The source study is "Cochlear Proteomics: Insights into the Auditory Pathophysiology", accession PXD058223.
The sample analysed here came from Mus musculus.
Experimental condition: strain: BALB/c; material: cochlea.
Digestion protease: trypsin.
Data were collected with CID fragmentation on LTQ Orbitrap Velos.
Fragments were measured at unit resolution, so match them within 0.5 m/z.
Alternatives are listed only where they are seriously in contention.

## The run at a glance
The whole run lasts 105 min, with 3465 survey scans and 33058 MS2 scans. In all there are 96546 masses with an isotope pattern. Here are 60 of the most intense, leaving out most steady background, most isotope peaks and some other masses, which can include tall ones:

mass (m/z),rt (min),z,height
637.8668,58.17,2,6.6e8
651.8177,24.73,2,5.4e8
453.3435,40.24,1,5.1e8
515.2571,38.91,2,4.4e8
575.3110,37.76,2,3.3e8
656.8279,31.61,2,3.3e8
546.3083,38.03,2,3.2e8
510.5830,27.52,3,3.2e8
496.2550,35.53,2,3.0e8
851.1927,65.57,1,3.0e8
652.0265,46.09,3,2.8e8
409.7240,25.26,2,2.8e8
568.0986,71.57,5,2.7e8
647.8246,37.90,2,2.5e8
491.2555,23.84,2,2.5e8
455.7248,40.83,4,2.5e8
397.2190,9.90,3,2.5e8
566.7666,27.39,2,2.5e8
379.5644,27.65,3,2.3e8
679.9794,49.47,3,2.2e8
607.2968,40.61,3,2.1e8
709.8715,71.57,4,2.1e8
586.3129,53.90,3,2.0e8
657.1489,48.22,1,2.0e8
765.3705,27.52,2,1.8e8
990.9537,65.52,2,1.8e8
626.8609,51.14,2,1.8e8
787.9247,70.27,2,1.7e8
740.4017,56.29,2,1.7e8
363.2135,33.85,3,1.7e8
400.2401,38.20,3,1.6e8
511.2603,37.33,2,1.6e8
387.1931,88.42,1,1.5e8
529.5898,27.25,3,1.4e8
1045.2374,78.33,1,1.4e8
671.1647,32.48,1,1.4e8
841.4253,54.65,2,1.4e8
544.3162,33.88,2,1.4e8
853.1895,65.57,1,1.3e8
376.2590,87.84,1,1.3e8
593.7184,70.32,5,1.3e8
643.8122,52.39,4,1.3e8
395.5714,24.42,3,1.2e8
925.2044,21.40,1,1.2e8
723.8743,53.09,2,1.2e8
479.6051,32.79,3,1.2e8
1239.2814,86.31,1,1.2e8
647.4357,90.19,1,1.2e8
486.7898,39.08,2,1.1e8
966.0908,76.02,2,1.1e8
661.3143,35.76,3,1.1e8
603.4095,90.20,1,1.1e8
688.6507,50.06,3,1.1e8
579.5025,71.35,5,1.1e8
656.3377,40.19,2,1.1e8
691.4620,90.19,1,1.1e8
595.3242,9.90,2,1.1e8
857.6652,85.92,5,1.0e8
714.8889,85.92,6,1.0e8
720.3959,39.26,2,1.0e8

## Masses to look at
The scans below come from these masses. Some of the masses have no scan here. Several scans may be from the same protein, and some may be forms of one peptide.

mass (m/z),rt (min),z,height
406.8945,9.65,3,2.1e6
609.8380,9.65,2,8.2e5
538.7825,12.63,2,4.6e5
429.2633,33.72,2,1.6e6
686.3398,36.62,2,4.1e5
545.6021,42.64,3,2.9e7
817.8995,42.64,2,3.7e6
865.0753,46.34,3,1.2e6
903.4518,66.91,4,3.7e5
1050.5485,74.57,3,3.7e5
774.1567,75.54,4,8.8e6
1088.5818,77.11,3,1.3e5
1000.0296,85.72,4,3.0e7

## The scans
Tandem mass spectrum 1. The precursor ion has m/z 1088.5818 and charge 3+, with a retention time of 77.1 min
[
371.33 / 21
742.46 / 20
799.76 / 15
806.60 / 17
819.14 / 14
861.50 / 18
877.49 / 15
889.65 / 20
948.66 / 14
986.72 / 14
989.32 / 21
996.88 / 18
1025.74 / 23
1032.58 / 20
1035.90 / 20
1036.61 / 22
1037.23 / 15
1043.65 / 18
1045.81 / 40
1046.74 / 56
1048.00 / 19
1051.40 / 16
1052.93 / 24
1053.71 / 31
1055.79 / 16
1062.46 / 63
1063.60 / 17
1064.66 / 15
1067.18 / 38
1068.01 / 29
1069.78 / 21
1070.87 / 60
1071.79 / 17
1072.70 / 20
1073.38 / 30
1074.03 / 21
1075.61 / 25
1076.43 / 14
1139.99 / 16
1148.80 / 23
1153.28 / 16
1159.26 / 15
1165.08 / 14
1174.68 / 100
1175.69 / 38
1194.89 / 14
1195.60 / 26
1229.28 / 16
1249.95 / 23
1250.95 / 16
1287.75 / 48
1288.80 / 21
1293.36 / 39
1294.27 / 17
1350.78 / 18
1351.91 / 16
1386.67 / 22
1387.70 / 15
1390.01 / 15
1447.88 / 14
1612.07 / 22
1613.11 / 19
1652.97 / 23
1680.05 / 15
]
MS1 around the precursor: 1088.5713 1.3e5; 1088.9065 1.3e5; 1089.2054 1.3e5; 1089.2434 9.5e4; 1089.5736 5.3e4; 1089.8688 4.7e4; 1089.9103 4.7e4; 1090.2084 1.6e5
What each peak is: 371.33 = y(3) | 742.46 = y(7) | 806.60 = y(15)^2 | 889.65 = y(8) | 948.66 = y(18)-18^2 or b(8)-18 | 989.32 = b(18)^2 | 1035.90 = y(20)^2 | 1036.61 = b(19)-18^2 | 1045.81 = b(19)^2 | 1174.68 = y(11) | 1175.69 = y(11) 13C | 1287.75 = y(12) | 1288.80 = y(12) 13C | 1350.78 = b(12) | 1351.91 = b(12) 13C | 1386.67 = y(13) | 1387.70 = y(13) 13C | 1390.01 = b(26)^2 | 1612.07 = y(15) | 1613.11 = y(15) 13C | 1652.97 = b(15)
Call: SVFKPFIFEVGVSQSPQVLSPTFGAQDPVR
Confidence: 90%
Alternative assignments: none found
Protein: Secernin-2 (Scrn2, Q8VCA8)

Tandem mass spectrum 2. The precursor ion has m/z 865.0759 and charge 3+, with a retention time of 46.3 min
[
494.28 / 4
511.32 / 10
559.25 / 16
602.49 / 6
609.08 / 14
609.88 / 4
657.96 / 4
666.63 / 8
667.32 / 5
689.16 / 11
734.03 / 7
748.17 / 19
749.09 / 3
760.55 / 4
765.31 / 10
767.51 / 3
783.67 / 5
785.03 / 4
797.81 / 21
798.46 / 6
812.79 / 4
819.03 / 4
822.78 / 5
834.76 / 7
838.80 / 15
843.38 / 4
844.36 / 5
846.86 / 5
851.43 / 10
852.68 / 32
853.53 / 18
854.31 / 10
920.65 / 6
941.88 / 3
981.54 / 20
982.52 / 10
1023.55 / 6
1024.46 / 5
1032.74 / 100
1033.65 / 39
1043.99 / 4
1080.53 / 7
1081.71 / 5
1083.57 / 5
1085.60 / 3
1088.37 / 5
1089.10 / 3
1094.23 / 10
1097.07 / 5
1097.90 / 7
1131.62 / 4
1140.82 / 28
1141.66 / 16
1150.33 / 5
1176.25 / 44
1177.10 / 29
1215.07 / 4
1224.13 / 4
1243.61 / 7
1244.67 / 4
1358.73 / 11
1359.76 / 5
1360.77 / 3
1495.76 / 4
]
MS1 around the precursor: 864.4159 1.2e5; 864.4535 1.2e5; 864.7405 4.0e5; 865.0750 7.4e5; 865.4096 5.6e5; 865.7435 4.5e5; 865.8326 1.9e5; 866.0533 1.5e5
What each peak is: 511.32 = b(5)-18 | 602.49 = y(5) | 609.08 = b(11)-18^2 | 666.63 = b(12)-18^2 | 765.31 = y(6) | 851.43 = b(8)-18 | 852.68 = y(7) | 853.53 = y(7) 13C | 981.54 = y(8) | 982.52 = y(8) 13C | 1032.74 = y(17)^2 | 1080.53 = y(9) | 1081.71 = y(9) 13C | 1097.07 = y(18)^2 | 1140.82 = y(19)^2 | 1176.25 = y(20)^2 | 1243.61 = y(10) | 1244.67 = y(10) 13C | 1358.73 = y(11) | 1359.76 = y(11) 13C
Call: QIASEPQDEHVDYVESYNVIEK at M+1
Confidence: 95%
Alternative assignments: none found
Protein: Matrilin-1 (Matn1, P51942)

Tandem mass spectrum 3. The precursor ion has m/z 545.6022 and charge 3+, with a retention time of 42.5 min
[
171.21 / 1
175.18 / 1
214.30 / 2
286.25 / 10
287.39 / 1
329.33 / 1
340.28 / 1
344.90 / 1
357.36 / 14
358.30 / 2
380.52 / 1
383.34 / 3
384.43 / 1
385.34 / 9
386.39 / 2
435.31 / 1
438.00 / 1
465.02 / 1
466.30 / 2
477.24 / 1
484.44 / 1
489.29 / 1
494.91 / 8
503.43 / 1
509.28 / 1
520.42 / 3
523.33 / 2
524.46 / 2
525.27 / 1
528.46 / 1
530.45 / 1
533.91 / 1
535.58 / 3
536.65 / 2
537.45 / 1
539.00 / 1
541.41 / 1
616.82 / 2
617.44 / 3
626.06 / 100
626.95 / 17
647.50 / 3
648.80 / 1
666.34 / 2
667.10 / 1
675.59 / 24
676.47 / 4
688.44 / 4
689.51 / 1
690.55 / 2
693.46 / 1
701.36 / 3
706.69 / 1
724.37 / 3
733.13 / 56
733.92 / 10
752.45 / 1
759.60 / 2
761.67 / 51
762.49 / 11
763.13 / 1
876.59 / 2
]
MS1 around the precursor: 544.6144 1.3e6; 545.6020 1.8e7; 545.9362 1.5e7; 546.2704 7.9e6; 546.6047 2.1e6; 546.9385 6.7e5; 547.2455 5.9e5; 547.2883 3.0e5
What each peak is: 286.25 = b(3) | 357.36 = a(4) | 383.34 = y(3) | 385.34 = b(4) | 386.39 = b(4) 13C | 494.91 = y(9)^2 | 520.42 = a(5) | 523.33 = y(5)-18 | 535.58 = y(10)-18^2 | 626.06 = y(11)^2 | 647.50 = b(6) | 675.59 = y(12)^2 | 688.44 = y(6) | 689.51 = y(6) 13C | 733.13 = y(13)^2 | 759.60 = y(7) | 761.67 = y(14)^2
Call: LGDVYVNDAFGTAHR
Confidence: 99%
Alternative assignments: none found
Protein: Phosphoglycerate kinase 1 (Pgk1, P09411) (or a close relative)

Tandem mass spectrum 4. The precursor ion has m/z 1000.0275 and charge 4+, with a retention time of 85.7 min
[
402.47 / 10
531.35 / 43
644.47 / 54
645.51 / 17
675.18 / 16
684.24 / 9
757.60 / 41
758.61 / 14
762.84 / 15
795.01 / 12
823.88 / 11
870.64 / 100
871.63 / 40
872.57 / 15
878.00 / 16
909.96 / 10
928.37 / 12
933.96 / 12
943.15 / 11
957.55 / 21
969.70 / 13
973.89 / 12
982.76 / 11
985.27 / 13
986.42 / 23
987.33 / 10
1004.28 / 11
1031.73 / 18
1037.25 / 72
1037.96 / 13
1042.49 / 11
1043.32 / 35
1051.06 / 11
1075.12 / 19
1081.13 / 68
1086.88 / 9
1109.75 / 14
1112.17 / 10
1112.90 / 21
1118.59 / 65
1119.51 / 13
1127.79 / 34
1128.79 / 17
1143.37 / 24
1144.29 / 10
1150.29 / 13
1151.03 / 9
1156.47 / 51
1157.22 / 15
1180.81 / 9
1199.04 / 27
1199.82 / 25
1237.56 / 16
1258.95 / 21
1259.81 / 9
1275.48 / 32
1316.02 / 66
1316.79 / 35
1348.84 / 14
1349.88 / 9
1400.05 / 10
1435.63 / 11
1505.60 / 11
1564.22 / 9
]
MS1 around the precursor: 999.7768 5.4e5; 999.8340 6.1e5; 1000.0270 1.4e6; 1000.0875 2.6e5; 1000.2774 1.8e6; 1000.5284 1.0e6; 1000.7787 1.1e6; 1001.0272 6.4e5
What each peak is: 402.47 = y(3) | 531.35 = y(4) | 644.47 = y(5) | 645.51 = y(5) 13C | 684.24 = y(13)^2 | 757.60 = y(6) | 758.61 = y(6) 13C | 795.01 = b(14)^2 | 870.64 = y(7) | 871.63 = y(7) 13C | 969.70 = y(8) | 986.42 = b(18)^2 | 1043.32 = b(30)^3 | 1081.13 = b(31)^3 | 1086.88 = b(10) | 1109.75 = y(10)-18 | 1127.79 = y(10) | 1128.79 = y(10) 13C | 1156.47 = b(33)^3 | 1180.81 = y(11)-18 | 1237.56 = b(35)^3 | 1275.48 = b(36)^3 | 1316.02 = b(24)^2
Call: SLLGKDVLFLKDC[Carbamidomethyl]VGPEVEN[Deamidated]AC[Carbamidomethyl]ANPAAGTVILLENLR
Confidence: 20%
Alternative assignments: SLLGKDVLFLKDC[Carbamidomethyl]VGPEVENAC[Carbamidomethyl]AN[Deamidated]PAAGTVILLENLR, probability 15%
The fragments leave the site open.
Protein: Phosphoglycerate kinase 1 (Pgk1, P09411), if the peptide is right

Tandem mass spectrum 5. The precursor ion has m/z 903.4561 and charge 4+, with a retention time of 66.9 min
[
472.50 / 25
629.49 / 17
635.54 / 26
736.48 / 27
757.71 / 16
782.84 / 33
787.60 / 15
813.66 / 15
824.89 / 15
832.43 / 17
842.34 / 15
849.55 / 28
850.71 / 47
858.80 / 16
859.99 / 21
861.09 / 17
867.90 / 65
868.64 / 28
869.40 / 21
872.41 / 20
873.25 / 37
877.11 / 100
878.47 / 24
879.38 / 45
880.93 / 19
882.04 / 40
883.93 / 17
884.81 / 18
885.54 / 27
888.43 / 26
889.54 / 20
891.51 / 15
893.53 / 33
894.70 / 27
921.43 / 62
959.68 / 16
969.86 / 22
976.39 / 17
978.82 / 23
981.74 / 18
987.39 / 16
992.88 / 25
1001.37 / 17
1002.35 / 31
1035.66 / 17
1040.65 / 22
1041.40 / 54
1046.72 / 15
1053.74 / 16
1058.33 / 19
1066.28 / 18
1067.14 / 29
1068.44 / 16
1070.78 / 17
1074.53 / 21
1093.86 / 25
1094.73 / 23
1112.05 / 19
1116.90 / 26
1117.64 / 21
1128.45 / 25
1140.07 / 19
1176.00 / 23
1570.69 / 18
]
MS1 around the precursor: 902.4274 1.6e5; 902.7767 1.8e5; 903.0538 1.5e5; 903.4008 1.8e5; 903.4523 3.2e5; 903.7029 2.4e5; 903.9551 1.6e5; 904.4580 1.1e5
What each peak is: 472.50 = y(4) | 635.54 = y(5) | 736.48 = y(6) | 849.55 = y(7) | 879.38 = b(16)^2 | 1070.78 = b(9) | 1570.69 = y(28)^2
Call: AWVNQLETQTGEASKLPYDVTTEQALTYPEVK at M+1
Confidence: 20%
Alternative assignments: AWVN[Deamidated]QLETQTGEASKLPYDVTTEQALTYPEVK, probability 15%; AWVNQ[Deamidated]LETQTGEASKLPYDVTTEQALTYPEVK, probability 15%; AWVNQLETQTGEASKLPYDVTTEQ[Deamidated]ALTYPEVK, probability 5%
Protein: Ras GTPase-activating-like protein IQGAP2 (Iqgap2, Q3UQ44), if the peptide is right

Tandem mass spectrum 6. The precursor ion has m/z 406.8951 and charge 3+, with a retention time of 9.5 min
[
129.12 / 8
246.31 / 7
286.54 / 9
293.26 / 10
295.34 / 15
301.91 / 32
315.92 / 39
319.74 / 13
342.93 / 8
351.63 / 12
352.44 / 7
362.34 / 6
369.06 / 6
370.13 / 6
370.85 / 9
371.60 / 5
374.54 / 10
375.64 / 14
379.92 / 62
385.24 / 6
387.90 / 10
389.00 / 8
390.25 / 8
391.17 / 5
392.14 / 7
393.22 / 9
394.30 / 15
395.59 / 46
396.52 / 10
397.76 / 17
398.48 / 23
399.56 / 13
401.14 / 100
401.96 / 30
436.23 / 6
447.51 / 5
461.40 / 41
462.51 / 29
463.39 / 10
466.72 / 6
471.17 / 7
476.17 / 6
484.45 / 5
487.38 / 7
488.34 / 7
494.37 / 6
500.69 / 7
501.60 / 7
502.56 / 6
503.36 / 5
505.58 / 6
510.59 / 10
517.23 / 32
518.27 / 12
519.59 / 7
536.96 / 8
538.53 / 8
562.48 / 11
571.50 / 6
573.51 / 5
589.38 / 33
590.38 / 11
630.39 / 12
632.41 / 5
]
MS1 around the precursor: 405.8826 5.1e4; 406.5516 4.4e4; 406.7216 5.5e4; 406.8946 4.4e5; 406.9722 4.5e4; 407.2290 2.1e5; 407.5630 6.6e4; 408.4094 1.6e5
What each peak is: 246.31 = y(2) | 295.34 = y(5)^2 | 315.92 = b(6)^2 | 351.63 = y(6)^2 | 370.85 = b(7)-18^2 | 379.92 = b(7)^2 | 401.14 = precursor-18^3 | 461.40 = y(4) | 487.38 = b(9)^2 | 510.59 = y(9)^2 | 517.23 = b(5) | 518.27 = b(5) 13C | 536.96 = b(10)^2 | 589.38 = y(5) | 590.38 = y(5) 13C | 630.39 = b(6)
Call: AKTSEIQSQVK
Confidence: 99%
Alternative assignments: none found
Protein: Apolipoprotein A-II (Apoa2, Q6LD55)

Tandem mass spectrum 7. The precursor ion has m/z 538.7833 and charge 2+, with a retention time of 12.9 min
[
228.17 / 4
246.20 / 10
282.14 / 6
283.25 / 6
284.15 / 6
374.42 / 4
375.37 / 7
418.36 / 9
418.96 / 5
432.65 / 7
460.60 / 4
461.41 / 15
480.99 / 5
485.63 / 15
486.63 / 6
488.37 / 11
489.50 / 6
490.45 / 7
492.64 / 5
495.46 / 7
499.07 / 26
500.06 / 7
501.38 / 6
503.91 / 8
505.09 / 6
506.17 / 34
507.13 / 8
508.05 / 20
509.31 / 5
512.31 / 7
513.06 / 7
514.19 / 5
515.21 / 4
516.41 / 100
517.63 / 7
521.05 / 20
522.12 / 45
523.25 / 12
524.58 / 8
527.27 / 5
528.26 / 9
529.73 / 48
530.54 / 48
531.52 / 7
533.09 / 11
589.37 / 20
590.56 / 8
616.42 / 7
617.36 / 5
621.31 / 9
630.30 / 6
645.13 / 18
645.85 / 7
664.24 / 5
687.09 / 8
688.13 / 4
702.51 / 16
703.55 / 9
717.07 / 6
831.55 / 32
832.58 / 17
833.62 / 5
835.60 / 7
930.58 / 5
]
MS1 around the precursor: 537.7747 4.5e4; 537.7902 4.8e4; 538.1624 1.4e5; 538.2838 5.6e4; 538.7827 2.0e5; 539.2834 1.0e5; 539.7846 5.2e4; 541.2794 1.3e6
Against scan 6, the neutral mass is about 142.11 Da lighter. Recurring here: scan 6's y(4) and y(5). Moved by the same mass: that scan's b(5) to 375.37 (b(3) here), b(6) to 488.37 (b(4) here).
What each peak is: 246.20 = b(2) or y(2) | 374.42 = y(3) | 375.37 = b(3) | 461.41 = y(4) | 488.37 = b(4) | 529.73 = precursor-18^2 | 589.37 = y(5) | 590.56 = y(5) 13C | 616.42 = b(5) | 702.51 = y(6) | 831.55 = y(7) | 832.58 = y(7) 13C | 930.58 = b(8)
Call: [Carbamidomethyl]-TSEIQSQVK
Confidence: 65%
Alternative assignments: none found
Protein: Apolipoprotein A-II (Apoa2, Q6LD55), if the peptide is right

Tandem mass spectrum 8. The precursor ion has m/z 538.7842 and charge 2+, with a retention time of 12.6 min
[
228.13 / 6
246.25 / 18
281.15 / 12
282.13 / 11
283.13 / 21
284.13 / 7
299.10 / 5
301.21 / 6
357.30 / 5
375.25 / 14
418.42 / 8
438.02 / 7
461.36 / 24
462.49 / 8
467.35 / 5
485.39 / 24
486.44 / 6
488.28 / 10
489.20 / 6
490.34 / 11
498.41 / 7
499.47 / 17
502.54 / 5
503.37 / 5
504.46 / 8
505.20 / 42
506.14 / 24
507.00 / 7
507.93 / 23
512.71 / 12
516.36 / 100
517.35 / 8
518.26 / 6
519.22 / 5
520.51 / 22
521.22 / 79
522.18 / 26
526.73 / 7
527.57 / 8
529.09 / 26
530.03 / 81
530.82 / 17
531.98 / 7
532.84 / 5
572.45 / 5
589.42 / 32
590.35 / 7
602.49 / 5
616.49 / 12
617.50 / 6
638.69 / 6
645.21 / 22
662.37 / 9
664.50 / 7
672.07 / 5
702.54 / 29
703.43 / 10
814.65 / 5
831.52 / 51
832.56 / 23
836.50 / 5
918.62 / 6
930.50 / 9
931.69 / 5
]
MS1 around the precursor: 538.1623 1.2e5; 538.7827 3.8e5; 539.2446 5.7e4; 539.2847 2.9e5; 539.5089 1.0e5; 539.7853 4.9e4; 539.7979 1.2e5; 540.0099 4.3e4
Relative to scan 6, the neutral mass is about 142.11 Da lighter. Recurring here: that scan's y(4) and y(5). Shifted by that mass: that scan's b(5) to 375.25 (b(3) here), b(6) to 488.28 (b(4) here).
What each peak is: 246.25 = b(2) or y(2) | 375.25 = b(3) | 461.36 = y(4) | 462.49 = y(4) 13C | 488.28 = b(4) | 530.03 = precursor-18^2 | 572.45 = y(5)-17 | 589.42 = y(5) | 590.35 = y(5) 13C | 616.49 = b(5) | 617.50 = b(5) 13C | 702.54 = y(6) | 703.43 = b(6) | 831.52 = y(7) | 832.56 = y(7) 13C | 918.62 = y(8) | 930.50 = b(8) | 931.69 = b(8) 13C
Call: [Carbamidomethyl]-TSEIQSQVK
Confidence: 85%
Alternative assignments: none found
Protein: Apolipoprotein A-II (Apoa2, Q6LD55)

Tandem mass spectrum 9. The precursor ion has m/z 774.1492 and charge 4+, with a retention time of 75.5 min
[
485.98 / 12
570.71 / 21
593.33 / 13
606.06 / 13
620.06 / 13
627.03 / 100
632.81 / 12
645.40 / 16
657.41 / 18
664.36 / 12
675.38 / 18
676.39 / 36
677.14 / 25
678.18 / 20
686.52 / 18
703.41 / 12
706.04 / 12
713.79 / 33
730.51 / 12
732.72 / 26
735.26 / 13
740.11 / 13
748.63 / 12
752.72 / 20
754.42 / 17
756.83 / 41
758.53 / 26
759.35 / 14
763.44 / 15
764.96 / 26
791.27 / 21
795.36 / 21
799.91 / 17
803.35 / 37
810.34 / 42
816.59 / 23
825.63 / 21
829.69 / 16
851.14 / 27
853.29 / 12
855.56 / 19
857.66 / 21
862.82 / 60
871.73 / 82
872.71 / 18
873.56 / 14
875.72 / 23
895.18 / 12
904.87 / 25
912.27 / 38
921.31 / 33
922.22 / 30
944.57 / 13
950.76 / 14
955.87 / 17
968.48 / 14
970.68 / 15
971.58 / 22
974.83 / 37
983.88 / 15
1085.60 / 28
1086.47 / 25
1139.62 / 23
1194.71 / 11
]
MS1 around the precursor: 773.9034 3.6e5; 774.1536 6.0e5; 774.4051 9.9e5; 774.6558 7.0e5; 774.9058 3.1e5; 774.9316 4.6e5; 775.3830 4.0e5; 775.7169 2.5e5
What each peak is: 627.03 = b(11)^2 | 676.39 = b(12)^2 | 758.53 = y(6) | 759.35 = y(6) 13C | 855.56 = y(7) | 871.73 = y(16)^2 | 921.31 = y(17)^2 | 955.87 = b(18)^2 | 970.68 = y(8) | 1085.60 = y(9) | 1139.62 = b(10)
Call: NIILEEGKEILVGDVGQ[Deamidated]TVDDPYTTFVK
Confidence: 60%
Alternative assignments: N[Deamidated]IILEEGKEILVGDVGQTVDDPYTTFVK, probability 5%
The fragments leave the site open.
Protein: Cofilin-1 (Cfl1, P18760), if the peptide is right

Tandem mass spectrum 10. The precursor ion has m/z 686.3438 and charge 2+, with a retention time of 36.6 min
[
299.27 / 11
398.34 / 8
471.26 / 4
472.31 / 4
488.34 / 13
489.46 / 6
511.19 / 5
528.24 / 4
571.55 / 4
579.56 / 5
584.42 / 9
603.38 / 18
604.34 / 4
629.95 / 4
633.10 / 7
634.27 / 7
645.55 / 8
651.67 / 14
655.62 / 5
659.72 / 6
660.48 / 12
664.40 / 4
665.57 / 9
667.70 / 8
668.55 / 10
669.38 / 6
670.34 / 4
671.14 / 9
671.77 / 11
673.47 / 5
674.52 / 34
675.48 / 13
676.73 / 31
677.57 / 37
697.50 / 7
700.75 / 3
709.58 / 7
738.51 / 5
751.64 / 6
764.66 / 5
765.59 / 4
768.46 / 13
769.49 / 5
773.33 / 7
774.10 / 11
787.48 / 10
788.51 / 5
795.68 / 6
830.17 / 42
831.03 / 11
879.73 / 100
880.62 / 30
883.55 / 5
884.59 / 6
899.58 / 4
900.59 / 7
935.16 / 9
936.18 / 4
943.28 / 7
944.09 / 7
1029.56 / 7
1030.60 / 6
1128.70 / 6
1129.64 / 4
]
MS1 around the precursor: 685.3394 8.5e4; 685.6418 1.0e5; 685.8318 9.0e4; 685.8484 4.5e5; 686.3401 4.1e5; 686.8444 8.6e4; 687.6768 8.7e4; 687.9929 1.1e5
What each peak is: 488.34 = y(4) | 489.46 = y(4) 13C | 584.42 = b(5) | 603.38 = y(5) | 604.34 = y(5) 13C | 674.52 = y(6) | 675.48 = y(6) 13C | 676.73 = precursor-18^2 | 697.50 = b(6) | 768.46 = b(7) | 787.48 = y(7) | 788.51 = y(7) 13C | 900.59 = y(8) | 1029.56 = y(9) | 1128.70 = y(10) | 1129.64 = y(10) 13C
Call: NQVELIADPESR at M+1
Confidence: 60%
Alternative assignments: N[Deamidated]QVELIADPESR, probability 20%; NQ[Deamidated]VELIADPESR, probability 10%
Protein: Bifunctional polynucleotide phosphatase/kinase (Pnkp, Q9JLV6)

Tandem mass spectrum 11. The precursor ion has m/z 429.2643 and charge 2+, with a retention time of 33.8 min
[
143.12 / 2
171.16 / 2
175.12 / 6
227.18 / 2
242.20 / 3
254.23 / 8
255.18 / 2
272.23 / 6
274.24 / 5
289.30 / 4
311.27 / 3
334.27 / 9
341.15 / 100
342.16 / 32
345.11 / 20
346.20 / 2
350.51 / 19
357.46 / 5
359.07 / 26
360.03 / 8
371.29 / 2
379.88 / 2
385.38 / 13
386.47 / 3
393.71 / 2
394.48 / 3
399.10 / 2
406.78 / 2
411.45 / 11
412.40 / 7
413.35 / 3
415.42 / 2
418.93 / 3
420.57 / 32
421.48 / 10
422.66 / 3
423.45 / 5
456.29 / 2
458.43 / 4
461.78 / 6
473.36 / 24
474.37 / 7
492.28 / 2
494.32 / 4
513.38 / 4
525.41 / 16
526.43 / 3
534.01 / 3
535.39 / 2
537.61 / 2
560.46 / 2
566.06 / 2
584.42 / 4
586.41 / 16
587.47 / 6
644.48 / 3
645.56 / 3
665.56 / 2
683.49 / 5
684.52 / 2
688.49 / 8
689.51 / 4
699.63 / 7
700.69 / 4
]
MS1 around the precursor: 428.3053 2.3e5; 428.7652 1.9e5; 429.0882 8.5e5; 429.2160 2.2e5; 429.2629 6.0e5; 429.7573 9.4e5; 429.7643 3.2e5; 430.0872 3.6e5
What each peak is: 175.12 = y(1) | 254.23 = b(3)-18 | 272.23 = b(3) | 274.24 = y(2) | 345.11 = y(3) | 350.51 = y(6)^2 | 385.38 = b(4) | 386.47 = b(4) 13C | 420.57 = precursor-18^2 | 473.36 = y(4) | 474.37 = y(4) 13C | 513.38 = b(5) | 584.42 = b(6) | 586.41 = y(5) | 587.47 = y(5) 13C | 683.49 = b(7) | 684.52 = b(7) 13C | 699.63 = y(6) | 700.69 = y(6) 13C
Call: ASLLQAVR
Confidence: 99%
Alternative assignments: none found
Protein: Matrilin-1 (Matn1, P51942)

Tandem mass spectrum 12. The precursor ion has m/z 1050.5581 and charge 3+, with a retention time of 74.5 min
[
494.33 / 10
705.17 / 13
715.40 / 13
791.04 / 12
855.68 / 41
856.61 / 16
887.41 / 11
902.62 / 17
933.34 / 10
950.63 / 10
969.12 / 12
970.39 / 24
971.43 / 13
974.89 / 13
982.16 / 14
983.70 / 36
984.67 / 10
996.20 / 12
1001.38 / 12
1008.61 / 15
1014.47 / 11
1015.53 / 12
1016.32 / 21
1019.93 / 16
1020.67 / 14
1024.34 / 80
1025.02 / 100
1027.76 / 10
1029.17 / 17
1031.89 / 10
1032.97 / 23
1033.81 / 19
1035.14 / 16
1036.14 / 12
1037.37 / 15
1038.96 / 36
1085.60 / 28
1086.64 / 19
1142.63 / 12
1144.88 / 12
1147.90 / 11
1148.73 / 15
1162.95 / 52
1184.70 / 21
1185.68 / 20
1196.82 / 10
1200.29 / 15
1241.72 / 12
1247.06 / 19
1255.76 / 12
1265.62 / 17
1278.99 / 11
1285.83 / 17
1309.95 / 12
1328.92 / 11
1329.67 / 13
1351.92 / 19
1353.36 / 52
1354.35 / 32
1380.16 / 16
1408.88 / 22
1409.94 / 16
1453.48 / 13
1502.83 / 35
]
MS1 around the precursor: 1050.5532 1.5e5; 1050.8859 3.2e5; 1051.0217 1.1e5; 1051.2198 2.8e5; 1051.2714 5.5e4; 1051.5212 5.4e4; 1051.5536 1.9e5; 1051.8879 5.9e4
What each peak is: 494.33 = y(4) | 705.17 = b(12)^2 | 791.04 = b(14)^2 | 855.68 = y(7) | 856.61 = y(7) 13C | 933.34 = b(17)^2 | 970.39 = y(8) | 971.43 = y(8) 13C | 983.70 = b(18)^2 | 1024.34 = b(19)-18^2 | 1085.60 = y(9) | 1086.64 = y(9) 13C | 1162.95 = y(21)^2 | 1184.70 = y(10) | 1196.82 = b(10) or b(22)^2 | 1255.76 = y(23)^2 | 1285.83 = y(11) | 1309.95 = b(11) | 1328.92 = b(24)^2 | 1408.88 = b(12) | 1409.94 = b(12) 13C
Call: NIILE[Carbamidomethyl]EGKEILVGDVGQTVDDPYTTFVK
Confidence: 20%
Alternative assignments: [Carbamidomethyl]-NIILEEGKEILVGDVGQTVDDPYTTFVK, probability 15%
The fragments leave the site open.
Protein: Cofilin-1 (Cfl1, P18760), if the peptide is right

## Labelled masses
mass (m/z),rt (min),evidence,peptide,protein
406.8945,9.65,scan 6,AKTSEIQSQVK,Apoa2
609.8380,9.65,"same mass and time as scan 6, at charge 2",AKTSEIQSQVK,Apoa2
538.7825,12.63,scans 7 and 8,[Carbamidomethyl]-TSEIQSQVK,Apoa2
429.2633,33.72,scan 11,ASLLQAVR,Matn1
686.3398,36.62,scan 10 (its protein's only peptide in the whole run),NQVELIADPESR at M+1 (modification uncertain),Pnkp (rests on one peptide)
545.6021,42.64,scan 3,LGDVYVNDAFGTAHR,Pgk1 (or a close relative)
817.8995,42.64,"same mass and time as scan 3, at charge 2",LGDVYVNDAFGTAHR,Pgk1 (or a close relative)
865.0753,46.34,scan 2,QIASEPQDEHVDYVESYNVIEK at M+1,Matn1
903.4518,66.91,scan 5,AWVNQLETQTGEASKLPYDVTTEQALTYPEVK at M+1 (only a guess),"Iqgap2, if the peptide is right"
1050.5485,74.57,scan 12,NIILE[Carbamidomethyl]EGKEILVGDVGQTVDDPYTTFVK (only a guess),"Cfl1, if the peptide is right"
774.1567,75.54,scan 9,NIILEEGKEILVGDVGQ[Deamidated]TVDDPYTTFVK (uncertain),"Cfl1, if the peptide is right"
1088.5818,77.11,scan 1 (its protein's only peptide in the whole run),SVFKPFIFEVGVSQSPQVLSPTFGAQDPVR,Scrn2 (rests on one peptide)
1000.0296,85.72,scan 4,SLLGKDVLFLKDC[Carbamidomethyl]VGPEVEN[Deamidated]AC[Carbamidomethyl]ANPAAGTVILLENLR (only a guess),"Pgk1, if the peptide is right"

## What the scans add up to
- Scans 2 and 11: 2 peptides of Matrilin-1 (Matn1, P51942). These scans cover residues 106-113 and 194-215 of its 500 residues.
- Scans 6 and 8: 2 peptides of Apolipoprotein A-II (Apoa2, Q6LD55). These scans cover residues 52-62 of its 102 residues. Scan 7 may belong here too.